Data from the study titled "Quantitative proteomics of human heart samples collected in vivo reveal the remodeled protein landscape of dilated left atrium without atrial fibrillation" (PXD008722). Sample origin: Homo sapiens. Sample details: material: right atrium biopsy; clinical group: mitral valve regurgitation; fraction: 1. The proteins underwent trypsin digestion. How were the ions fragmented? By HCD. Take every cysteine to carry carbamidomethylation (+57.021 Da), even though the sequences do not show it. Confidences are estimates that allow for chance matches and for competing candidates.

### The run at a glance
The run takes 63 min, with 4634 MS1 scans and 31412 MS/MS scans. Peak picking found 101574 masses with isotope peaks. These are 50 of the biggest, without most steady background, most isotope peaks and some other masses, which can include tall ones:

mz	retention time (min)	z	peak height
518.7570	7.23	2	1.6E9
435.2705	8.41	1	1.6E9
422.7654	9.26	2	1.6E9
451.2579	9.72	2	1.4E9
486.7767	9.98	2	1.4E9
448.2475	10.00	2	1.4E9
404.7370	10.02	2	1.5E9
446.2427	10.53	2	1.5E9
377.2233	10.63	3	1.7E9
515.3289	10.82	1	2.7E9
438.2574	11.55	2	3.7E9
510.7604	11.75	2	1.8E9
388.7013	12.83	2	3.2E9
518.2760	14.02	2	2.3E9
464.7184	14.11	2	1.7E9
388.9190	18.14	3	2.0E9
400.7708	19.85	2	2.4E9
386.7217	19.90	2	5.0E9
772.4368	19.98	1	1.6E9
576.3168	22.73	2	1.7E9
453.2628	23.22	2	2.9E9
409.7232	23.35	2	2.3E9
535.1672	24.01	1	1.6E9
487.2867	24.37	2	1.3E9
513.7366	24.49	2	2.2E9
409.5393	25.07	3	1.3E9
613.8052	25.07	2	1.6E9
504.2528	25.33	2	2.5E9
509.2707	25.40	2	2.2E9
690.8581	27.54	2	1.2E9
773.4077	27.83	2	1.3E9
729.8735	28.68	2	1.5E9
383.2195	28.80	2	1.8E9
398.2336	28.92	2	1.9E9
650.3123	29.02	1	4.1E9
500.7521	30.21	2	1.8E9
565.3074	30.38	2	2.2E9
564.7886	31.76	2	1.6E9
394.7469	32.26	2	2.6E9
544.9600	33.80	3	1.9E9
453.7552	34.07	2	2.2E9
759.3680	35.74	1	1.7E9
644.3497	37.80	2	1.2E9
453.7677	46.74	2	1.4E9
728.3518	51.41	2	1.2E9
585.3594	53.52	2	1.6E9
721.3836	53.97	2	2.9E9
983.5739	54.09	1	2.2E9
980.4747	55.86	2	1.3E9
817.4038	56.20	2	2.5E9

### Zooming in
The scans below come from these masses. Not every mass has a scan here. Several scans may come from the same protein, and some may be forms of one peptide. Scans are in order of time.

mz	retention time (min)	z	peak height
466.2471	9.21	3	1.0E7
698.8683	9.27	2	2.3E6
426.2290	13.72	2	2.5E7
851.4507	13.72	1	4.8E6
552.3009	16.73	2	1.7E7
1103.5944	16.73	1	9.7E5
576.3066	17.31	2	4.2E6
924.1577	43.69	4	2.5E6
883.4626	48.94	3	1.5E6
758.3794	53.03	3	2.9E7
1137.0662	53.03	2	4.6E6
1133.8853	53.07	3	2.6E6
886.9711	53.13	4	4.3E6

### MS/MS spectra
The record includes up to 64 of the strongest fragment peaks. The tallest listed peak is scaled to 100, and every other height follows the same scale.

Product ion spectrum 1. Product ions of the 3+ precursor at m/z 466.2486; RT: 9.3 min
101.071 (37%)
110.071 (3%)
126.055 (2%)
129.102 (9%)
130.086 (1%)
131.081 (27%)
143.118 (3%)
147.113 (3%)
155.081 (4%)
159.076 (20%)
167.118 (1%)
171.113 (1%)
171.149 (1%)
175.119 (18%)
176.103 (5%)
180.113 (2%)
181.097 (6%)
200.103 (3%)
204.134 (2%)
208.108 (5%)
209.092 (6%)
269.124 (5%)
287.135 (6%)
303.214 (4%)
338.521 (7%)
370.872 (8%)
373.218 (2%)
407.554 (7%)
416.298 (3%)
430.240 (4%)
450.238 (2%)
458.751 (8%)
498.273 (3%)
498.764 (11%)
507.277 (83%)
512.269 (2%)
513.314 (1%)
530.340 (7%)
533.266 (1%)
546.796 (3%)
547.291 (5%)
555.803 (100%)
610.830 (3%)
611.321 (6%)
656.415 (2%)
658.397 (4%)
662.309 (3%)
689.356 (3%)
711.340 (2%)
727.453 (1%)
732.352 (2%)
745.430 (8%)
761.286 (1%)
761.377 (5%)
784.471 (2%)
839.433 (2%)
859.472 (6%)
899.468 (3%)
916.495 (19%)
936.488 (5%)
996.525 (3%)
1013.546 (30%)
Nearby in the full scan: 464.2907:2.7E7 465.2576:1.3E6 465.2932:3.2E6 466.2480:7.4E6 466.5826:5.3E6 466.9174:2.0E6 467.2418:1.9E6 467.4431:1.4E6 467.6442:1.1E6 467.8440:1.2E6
Matches:
* SAQPPGNSQNIKR (prob. 99%)
Source protein: Transforming acidic coiled-coil-containing protein 2 (TACC2, O95359)
Assignments:
- y_10(2+), 555.803
- y_9(2+), 507.277
- immonium Q, 101.071
- y_9, 1013.546
- a_2, 131.081
- b_2, 159.076
- y_8, 916.495
- y_1, 175.119
- y_9-17(2+), 498.764
- y_10(3+), 370.872
- y_6, 745.430
- y_8(2+), 458.751
- y_4, 530.340
- y_11-17(2+), 611.321
- y_7, 859.472
- b_3, 287.135
- y_10-17(2+), 547.291
- b_3-18, 269.124
- y_2, 303.214
- internal PG, 155.081
- y_5, 658.397
- y_7(2+), 430.240
- internal AQ, 200.103
- y_10-18(2+), 546.796
- y_9-18(2+), 498.273
- y_8-17, 899.468
- y_3, 416.298
- y_9-17, 996.525
- y_11-18(2+), 610.830
- y_6(2+), 373.218
- y_8-17(2+), 450.238
- y_4-17, 513.314

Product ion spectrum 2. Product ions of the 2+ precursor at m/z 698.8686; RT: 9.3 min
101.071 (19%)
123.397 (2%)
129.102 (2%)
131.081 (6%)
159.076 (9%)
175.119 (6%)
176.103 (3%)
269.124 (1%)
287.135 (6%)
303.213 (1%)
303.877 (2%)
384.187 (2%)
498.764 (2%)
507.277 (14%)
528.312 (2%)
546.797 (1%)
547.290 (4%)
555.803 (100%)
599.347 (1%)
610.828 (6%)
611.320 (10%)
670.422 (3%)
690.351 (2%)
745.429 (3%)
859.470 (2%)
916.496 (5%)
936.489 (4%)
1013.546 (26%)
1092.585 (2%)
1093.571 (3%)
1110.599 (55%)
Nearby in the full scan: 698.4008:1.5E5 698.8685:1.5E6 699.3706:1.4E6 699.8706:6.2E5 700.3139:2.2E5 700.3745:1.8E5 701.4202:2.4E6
Same neutral mass as scan 1, at another charge and at about the same time. Shared peaks include scan 1's y_1, y_2, y_6, y_7, y_8, y_9, y_9(2+) and y_10(2+).
Matches:
* SAQPPGNSQNIKR (prob. 99%)
Source protein: Transforming acidic coiled-coil-containing protein 2 (TACC2, O95359)
Assignments:
- y_10(2+), 555.803
- y_10, 1110.599
- y_9, 1013.546
- immonium Q, 101.071
- y_9(2+), 507.277
- y_11-17(2+), 611.320
- b_2, 159.076
- b_3, 287.135
- y_11-18(2+), 610.828
- y_1, 175.119
- a_2, 131.081
- y_8, 916.496
- y_10-17(2+), 547.290
- y_10-17, 1093.571
- y_6, 745.429
- prec-17(2+), 690.351
- y_10-18, 1092.585
- y_9-17(2+), 498.764
- y_7, 859.470
- b_4, 384.187
- b_3-18, 269.124
- y_2, 303.213
- y_10-18(2+), 546.797

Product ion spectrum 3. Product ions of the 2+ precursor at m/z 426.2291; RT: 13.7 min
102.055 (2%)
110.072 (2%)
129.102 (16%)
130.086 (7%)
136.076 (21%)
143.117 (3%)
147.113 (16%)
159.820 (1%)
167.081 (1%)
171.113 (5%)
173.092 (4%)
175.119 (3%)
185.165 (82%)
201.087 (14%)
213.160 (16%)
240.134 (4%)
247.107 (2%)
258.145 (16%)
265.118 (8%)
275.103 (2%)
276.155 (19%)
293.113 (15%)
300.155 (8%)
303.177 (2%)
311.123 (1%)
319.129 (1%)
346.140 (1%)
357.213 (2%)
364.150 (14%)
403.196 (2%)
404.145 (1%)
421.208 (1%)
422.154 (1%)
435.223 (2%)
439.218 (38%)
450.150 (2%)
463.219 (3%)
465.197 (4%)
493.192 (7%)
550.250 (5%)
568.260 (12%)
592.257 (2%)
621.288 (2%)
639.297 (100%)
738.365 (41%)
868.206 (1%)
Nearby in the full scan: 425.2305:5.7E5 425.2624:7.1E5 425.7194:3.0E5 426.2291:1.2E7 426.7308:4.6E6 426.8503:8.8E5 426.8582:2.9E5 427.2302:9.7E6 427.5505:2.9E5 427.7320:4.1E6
Matches:
* IVAEYEK (prob. 99%)
Source protein: Transforming acidic coiled-coil-containing protein 2 (TACC2, O95359) (or a close relative)
Assignments:
- y_5, 639.297
- a_2, 185.165
- y_6, 738.365
- y_3, 439.218
- immonium Y, 136.076
- y_2, 276.155
- y_2-18, 258.145
- y_1-18, 129.102
- b_2, 213.160
- y_1, 147.113
- internal EY, 293.113
- internal AEY, 364.150
- internal AE, 201.087
- y_4, 568.260
- internal VAE, 300.155
- internal EY-28, 265.118
- internal AEYE, 493.192
- y_1-17, 130.086
- internal VA, 171.113
- y_4-18, 550.250
- internal AE-28, 173.092
- internal VAEY, 463.219
- internal VA-28, 143.117
- y_5-18, 621.288
- internal EY-18, 275.103
- immonium E, 102.055
- internal EYE-18, 404.145
- internal EYE, 422.154
- internal AEY-18, 346.140
- y_3-18, 421.208

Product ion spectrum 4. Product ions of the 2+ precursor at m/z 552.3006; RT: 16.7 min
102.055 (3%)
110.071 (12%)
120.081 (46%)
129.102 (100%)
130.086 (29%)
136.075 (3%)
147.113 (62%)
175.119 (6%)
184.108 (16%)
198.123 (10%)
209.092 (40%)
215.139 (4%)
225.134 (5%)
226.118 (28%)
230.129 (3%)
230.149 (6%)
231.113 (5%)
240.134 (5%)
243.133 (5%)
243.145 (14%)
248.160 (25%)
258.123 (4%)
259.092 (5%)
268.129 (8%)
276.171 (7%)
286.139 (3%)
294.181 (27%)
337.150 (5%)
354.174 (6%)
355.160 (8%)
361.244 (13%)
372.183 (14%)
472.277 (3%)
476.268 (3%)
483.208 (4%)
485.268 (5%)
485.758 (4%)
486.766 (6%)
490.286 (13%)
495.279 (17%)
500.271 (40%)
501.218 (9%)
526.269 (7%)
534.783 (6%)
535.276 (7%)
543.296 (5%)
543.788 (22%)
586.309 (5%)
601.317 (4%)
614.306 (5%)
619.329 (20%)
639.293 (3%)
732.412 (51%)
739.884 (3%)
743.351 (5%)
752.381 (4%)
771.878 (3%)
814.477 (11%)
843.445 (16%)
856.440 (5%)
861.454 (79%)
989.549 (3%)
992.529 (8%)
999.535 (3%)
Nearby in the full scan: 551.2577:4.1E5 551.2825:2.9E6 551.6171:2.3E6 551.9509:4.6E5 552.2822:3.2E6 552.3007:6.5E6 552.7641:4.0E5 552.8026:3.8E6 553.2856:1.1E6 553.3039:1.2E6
Matches:
* NKEIEELTK (prob. 99%)
Source protein: Transforming acidic coiled-coil-containing protein 2 (TACC2, O95359)
Assignments:
- y_1-18, 129.102
- y_7, 861.454
- y_1, 147.113
- y_6, 732.412
- internal KEIE, 500.271
- y_1-17, 130.086
- b_2-17, 226.118
- y_2, 248.160
- prec-17(2+), 543.788
- y_5, 619.329
- y_8(2+), 495.279
- y_7-18, 843.445
- b_3, 372.183
- b_2, 243.145
- y_4, 490.286
- y_3, 361.244
- internal EIEE, 501.218
- b_3-17, 355.160
- y_8-17(2+), 486.766
- b_3-18, 354.174
- y_2-18, 230.149
- b_4, 485.268
- b_6, 743.351
- internal EI, 243.133
- prec-18(2+), 543.296
- internal EE, 259.092
- b_7, 856.440
- b_2-18, 225.134
- internal LT, 215.139
- y_5-18, 601.317
- y_4-18, 472.277
- immonium E, 102.055
- y_8, 989.549

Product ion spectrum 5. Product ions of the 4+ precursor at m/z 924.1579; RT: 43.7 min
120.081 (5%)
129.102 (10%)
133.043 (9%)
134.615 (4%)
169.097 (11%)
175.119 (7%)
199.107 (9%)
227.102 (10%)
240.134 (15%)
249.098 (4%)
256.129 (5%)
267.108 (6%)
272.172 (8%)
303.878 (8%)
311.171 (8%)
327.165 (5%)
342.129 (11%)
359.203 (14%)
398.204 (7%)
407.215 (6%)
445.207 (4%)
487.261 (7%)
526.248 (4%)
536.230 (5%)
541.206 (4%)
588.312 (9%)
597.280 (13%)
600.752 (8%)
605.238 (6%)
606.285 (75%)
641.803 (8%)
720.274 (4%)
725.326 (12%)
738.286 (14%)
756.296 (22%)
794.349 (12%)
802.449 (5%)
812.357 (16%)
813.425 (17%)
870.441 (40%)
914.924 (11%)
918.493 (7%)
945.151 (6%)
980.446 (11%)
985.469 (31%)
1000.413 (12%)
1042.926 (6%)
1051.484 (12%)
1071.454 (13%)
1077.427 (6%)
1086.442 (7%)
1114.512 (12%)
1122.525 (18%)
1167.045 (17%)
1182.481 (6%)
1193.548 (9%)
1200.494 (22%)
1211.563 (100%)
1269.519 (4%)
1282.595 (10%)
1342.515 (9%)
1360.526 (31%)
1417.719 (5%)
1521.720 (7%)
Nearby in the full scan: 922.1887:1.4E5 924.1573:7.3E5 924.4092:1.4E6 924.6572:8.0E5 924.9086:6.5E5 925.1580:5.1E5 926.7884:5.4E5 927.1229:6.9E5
Matches:
* EHPSSSMPFAECPPEGCLASPAAAPEDGPQTQSPR as its M+1 isotope (prob. 99%)
Source protein: Transforming acidic coiled-coil-containing protein 2 (TACC2, O95359)
Assignments:
- y_11, 1211.563
- y_11(2+), 606.285
- y_8, 870.441
- y_9, 985.469
- b_12, 1360.526
- b_7, 756.296
- b_11, 1200.494
- y_23(2+), 1167.045
- y_7, 813.425
- internal PAA, 240.134
- b_7-18, 738.286
- y_3, 359.203
- b_10, 1071.454
- y_11-18(2+), 597.280
- b_9, 1000.413
- y_10, 1114.512
- internal PA, 169.097
- internal PED, 342.129
- internal PE, 227.102
- y_12, 1282.595
- b_12-18, 1342.515
- y_5, 588.312
- y_11-18, 1193.548
- internal PE-28, 199.107
- immonium C(cam), 133.043
- y_2, 272.172
- y_12(2+), 641.803
- b_11(2+), 600.752
- internal PAAA, 311.171
- y_4, 487.261
- y_7-18(2+), 398.204
- b_20(2+), 1086.442
- y_15, 1521.720
- y_1, 175.119
- y_7(2+), 407.215
- internal PFAEC, 605.238
- b_2, 267.108
- b_11-18, 1182.481
- b_19(2+), 1042.926
- immonium F, 120.081
- b_10(2+), 536.230
- internal PQT, 327.165
- internal ASP, 256.129
- internal PFAE, 445.207
- internal PPEGC, 541.206
- b_2-18, 249.098

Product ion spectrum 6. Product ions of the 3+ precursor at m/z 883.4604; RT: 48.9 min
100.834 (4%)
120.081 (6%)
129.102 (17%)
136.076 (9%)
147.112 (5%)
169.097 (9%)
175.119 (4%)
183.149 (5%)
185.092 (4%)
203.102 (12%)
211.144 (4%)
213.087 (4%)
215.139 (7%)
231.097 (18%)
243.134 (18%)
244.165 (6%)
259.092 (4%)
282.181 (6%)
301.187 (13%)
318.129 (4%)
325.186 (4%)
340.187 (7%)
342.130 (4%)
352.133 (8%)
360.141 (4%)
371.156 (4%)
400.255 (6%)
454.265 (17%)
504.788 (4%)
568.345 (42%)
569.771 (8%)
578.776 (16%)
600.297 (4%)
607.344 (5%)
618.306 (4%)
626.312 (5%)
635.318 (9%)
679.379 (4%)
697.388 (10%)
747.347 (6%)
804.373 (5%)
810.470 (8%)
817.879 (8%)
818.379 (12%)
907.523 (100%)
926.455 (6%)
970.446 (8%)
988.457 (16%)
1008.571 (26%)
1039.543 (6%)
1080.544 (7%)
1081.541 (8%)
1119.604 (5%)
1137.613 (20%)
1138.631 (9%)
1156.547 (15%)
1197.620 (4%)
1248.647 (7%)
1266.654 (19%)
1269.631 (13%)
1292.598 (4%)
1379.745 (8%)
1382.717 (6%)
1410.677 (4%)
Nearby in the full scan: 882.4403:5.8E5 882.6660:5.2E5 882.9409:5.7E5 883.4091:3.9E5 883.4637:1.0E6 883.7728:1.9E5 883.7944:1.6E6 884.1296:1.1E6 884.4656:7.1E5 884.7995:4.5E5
Matches:
* TESAKTEGPSPALLEETPLEPAVGPK (prob. 99%)
Source protein: Transforming acidic coiled-coil-containing protein 2 (TACC2, O95359)
Assignments:
- y_9, 907.523
- y_6, 568.345
- y_10, 1008.571
- y_11, 1137.613
- y_12, 1266.654
- internal LE, 243.134
- b_2, 231.097
- y_1-18, 129.102
- y_9(2+), 454.265
- b_12(2+), 578.776
- b_10, 988.457
- b_12, 1156.547
- b_13, 1269.631
- y_3, 301.187
- a_2, 203.102
- y_7, 697.388
- b_13(2+), 635.318
- internal PA, 169.097
- y_8, 810.470
- y_13, 1379.745
- b_12-18(2+), 569.771
- b_10-18, 970.446
- internal PLE, 340.187
- internal LE-28, 215.139
- b_21-18(2+), 1080.544
- y_12-18, 1248.647
- internal PAL, 282.181
- y_4, 400.255
- b_7, 747.347
- b_14, 1382.717
- y_2, 244.165
- y_11-18, 1119.604
- internal PL-28, 183.149
- internal PLEPAV, 607.344
- y_1, 147.112
- b_13-18(2+), 626.312
- b_8, 804.373
- y_10(2+), 504.788
- b_4-18, 371.156
- internal PS, 185.092
- internal PL, 211.144
- internal EE, 259.092
- b_6, 618.306
- internal EET-18, 342.130
- b_2-18, 213.087
- internal PAVG, 325.186
- b_6-18, 600.297
- y_7-18, 679.379
- internal EET, 360.141
- b_3, 318.129

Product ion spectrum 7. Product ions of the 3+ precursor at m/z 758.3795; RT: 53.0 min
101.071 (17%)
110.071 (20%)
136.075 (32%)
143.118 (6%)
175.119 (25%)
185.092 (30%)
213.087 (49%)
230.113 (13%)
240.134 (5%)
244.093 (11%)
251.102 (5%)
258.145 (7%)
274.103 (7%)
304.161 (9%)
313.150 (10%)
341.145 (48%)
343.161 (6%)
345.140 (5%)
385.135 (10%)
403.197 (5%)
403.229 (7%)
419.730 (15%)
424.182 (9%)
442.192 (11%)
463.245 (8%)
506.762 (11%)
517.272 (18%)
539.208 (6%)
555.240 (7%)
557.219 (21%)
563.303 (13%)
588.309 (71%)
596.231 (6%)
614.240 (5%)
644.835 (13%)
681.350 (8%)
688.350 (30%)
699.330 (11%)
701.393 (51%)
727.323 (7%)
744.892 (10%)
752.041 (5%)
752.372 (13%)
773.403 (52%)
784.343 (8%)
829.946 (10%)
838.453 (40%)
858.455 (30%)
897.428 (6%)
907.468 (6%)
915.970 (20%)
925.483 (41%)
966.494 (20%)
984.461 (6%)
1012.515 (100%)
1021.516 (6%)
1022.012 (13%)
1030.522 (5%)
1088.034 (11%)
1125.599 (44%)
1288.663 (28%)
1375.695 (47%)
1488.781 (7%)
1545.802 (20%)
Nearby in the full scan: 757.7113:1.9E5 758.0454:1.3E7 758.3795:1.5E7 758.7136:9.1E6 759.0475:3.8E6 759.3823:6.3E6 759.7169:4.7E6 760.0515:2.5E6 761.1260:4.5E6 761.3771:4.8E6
Matches:
* DPQGARGPEGSLLPSPPPSQER as its M+1 isotope (prob. 30%)
Source protein: Transforming acidic coiled-coil-containing protein 2 (TACC2, O95359), if the peptide is right
Assignments:
- b_2, 213.087
- b_3, 341.145
- b_14, 1375.695
- b_14(2+), 688.350
- a_2, 185.092
- y_1, 175.119
- y_19(2+), 966.494
- immonium Q, 101.071
- y_20-17(2+), 1022.012
- prec-17(3+), 752.372
- internal PSQE, 442.192
- internal PSQ, 313.150
- y_2, 304.161
- internal EGS, 274.103
- internal GSL, 258.145
- y_20-18(2+), 1021.516
- prec-18(3+), 752.041
- internal GSL-18, 240.134
- internal SQE, 345.140
- y_20(2+), 1030.522

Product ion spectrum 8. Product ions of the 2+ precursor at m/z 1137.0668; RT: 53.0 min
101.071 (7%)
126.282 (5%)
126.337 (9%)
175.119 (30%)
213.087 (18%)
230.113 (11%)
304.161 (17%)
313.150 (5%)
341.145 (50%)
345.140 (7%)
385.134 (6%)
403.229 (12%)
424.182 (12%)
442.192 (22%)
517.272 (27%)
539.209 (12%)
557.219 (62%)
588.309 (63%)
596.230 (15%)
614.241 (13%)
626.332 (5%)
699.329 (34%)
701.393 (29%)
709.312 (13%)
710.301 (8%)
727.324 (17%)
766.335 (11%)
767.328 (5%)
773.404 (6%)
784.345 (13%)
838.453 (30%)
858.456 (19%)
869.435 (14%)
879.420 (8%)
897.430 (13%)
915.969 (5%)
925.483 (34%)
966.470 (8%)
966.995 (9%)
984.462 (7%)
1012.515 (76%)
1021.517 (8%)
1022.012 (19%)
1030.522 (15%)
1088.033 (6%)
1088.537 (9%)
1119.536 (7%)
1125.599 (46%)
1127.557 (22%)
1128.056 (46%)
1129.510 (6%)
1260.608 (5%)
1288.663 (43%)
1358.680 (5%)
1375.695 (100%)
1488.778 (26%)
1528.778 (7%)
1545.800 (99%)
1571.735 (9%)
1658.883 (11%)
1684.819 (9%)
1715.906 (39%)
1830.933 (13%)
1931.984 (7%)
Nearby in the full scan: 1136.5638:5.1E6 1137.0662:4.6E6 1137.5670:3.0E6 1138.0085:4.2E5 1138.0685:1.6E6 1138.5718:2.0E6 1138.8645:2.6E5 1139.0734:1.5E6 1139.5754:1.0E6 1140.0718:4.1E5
Matches: no peptide assigned

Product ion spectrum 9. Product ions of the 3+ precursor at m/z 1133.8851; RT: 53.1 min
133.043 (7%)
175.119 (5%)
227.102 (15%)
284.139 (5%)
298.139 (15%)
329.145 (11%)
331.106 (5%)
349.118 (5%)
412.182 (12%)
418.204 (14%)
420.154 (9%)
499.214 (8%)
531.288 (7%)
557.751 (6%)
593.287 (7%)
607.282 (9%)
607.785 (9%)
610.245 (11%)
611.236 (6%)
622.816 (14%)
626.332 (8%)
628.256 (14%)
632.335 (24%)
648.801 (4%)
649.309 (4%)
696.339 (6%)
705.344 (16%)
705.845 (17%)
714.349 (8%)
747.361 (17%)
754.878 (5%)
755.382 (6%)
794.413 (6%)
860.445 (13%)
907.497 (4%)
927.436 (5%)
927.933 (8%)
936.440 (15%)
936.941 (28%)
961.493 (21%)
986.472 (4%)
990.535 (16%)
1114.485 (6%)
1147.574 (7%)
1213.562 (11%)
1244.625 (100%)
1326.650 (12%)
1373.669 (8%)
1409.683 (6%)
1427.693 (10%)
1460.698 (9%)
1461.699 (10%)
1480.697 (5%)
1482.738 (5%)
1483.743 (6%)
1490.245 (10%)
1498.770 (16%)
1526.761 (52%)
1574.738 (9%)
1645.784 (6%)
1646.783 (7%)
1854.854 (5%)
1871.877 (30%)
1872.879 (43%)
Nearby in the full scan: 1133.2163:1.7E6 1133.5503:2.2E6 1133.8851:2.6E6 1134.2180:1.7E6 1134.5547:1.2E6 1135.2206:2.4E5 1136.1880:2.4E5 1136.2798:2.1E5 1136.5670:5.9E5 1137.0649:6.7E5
Matches:
* STCAPSPQREVLTVPEANSEPWTLDTLGGER as its M+2 isotope (prob. 99%)
Source protein: Transforming acidic coiled-coil-containing protein 2 (TACC2, O95359)
Assignments:
- y_11, 1244.625
- b_14, 1526.761
- y_17 iso1, 1872.879
- y_17, 1871.877
- y_17(2+) iso1, 936.941
- y_6, 632.335
- y_9, 961.493
- b_13-18(2+) iso1, 705.845
- y_7, 747.361
- a_14, 1498.770
- b_13-18(2+), 705.344
- internal PE, 227.102
- y_17(2+), 936.440
- internal PEA, 298.139
- internal PEANSE, 628.256
- y_4, 418.204
- y_11(2+), 622.816
- y_8, 860.445
- internal PEAN, 412.182
- b_12, 1326.650
- b_11, 1213.562
- b_13, 1427.693
- y_13 iso1, 1461.699
- y_13, 1460.698
- b_4, 420.154
- b_11(2+) iso1, 607.785
- b_11(2+), 607.282
- y_14, 1574.738
- y_12, 1373.669
- internal PEANS, 499.214
- y_17-17(2+), 927.933
- b_13(2+), 714.349
- y_30-18(2+), 1646.783
- y_5, 531.288
- immonium C(cam), 133.043
- y_10, 1147.574
- b_13-18, 1409.683
- b_14-18(2+) iso1, 755.382
- b_10, 1114.485
- y_15, 1645.784
- b_10(2+), 557.751
- b_3-18, 331.106
- b_14-18(2+), 754.878
- internal PW, 284.139
- y_1, 175.119
- b_3, 349.118
- y_17-18(2+), 927.436
- y_17-17, 1854.854

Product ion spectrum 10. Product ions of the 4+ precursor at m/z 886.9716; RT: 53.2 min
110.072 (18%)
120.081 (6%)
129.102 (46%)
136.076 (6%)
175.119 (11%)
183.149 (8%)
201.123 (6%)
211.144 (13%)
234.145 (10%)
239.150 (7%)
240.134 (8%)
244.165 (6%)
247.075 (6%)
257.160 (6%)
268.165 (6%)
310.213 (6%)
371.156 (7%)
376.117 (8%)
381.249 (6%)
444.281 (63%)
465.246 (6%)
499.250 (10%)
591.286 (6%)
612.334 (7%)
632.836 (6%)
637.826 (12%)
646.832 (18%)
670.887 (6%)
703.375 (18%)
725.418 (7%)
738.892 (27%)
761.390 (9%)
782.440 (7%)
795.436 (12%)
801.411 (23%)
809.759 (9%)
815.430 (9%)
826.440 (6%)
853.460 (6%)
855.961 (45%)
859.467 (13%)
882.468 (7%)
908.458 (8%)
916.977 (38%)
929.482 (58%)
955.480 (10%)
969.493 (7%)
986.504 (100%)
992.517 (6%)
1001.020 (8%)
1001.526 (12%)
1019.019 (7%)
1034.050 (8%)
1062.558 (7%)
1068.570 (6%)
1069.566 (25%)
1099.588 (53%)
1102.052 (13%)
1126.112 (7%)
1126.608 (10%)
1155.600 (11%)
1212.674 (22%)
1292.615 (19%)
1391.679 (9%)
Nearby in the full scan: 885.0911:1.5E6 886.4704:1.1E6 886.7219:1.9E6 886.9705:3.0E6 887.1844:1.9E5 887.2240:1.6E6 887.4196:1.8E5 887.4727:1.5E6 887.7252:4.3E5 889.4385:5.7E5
Matches:
* KQQLAGEAEISHLALQDPASDKLLGPAGLTWER as its M+2 isotope (prob. 99%)
Source protein: Transforming acidic coiled-coil-containing protein 2 (TACC2, O95359)
Assignments:
- y_9, 986.504
- y_8, 929.482
- y_10, 1099.588
- y_16(2+), 855.961
- b_17(2+), 916.977
- b_14(2+), 738.892
- y_20(2+), 1069.566
- y_11, 1212.674
- b_13(2+), 703.375
- immonium H, 110.072
- b_12(2+), 646.832
- b_21(2+), 1102.052
- b_16(2+), 859.467
- b_15(2+), 795.436
- b_12-18(2+), 637.826
- b_19(2+) iso1, 1001.526
- y_1, 175.119
- b_11, 1155.600
- y_21(2+) iso1, 1126.608
- b_9, 955.480
- internal PASDK, 499.250
- b_23(3+), 815.430
- y_6, 761.390
- b_19(2+), 1001.020
- b_17-17(2+), 908.458
- y_19(2+), 1034.050
- b_2-17, 240.134
- b_2-18, 239.150
- internal PASDKL, 612.334
- y_21(2+), 1126.112
- internal DPAS, 371.156
- b_2-18(2+), 120.081
- b_19-17(2+), 992.517
- b_10, 1068.570
- y_8(2+), 465.246
- b_8, 826.440
- internal IS, 201.123
- y_4, 591.286
- internal LLGP, 381.249
- b_2, 257.160
- internal LGP, 268.165
- y_12(2+), 670.887

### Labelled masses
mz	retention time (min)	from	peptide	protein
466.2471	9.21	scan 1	SAQPPGNSQNIKR	TACC2
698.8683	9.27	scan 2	SAQPPGNSQNIKR	TACC2
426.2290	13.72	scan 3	IVAEYEK	TACC2 (or a close relative)
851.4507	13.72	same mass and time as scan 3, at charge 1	IVAEYEK	TACC2 (or a close relative)
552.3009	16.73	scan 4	NKEIEELTK	TACC2
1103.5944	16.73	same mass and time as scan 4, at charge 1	NKEIEELTK	TACC2
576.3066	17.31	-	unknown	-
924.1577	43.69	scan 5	EHPSSSMPFAECPPEGCLASPAAAPEDGPQTQSPR as its M+1 isotope	TACC2
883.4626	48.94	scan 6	TESAKTEGPSPALLEETPLEPAVGPK	TACC2
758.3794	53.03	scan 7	DPQGARGPEGSLLPSPPPSQER as its M+1 isotope (only a guess)	TACC2, if the peptide is right
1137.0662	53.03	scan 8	unknown	-
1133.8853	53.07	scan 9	STCAPSPQREVLTVPEANSEPWTLDTLGGER as its M+2 isotope	TACC2
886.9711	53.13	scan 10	KQQLAGEAEISHLALQDPASDKLLGPAGLTWER as its M+2 isotope	TACC2

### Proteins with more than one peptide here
- Scans 1, 2, 3, 4, 5, 6, 9 and 10: 7 peptides of Transforming acidic coiled-coil-containing protein 2 (TACC2, O95359). These scans cover residues 21-33, 105-139, 1475-1507, 1630-1660, 2175-2200, 2785-2791 and 2928-2936 of its 2948 residues. 1 of the peptides could also come from a close relative. Scan 7 may belong here too.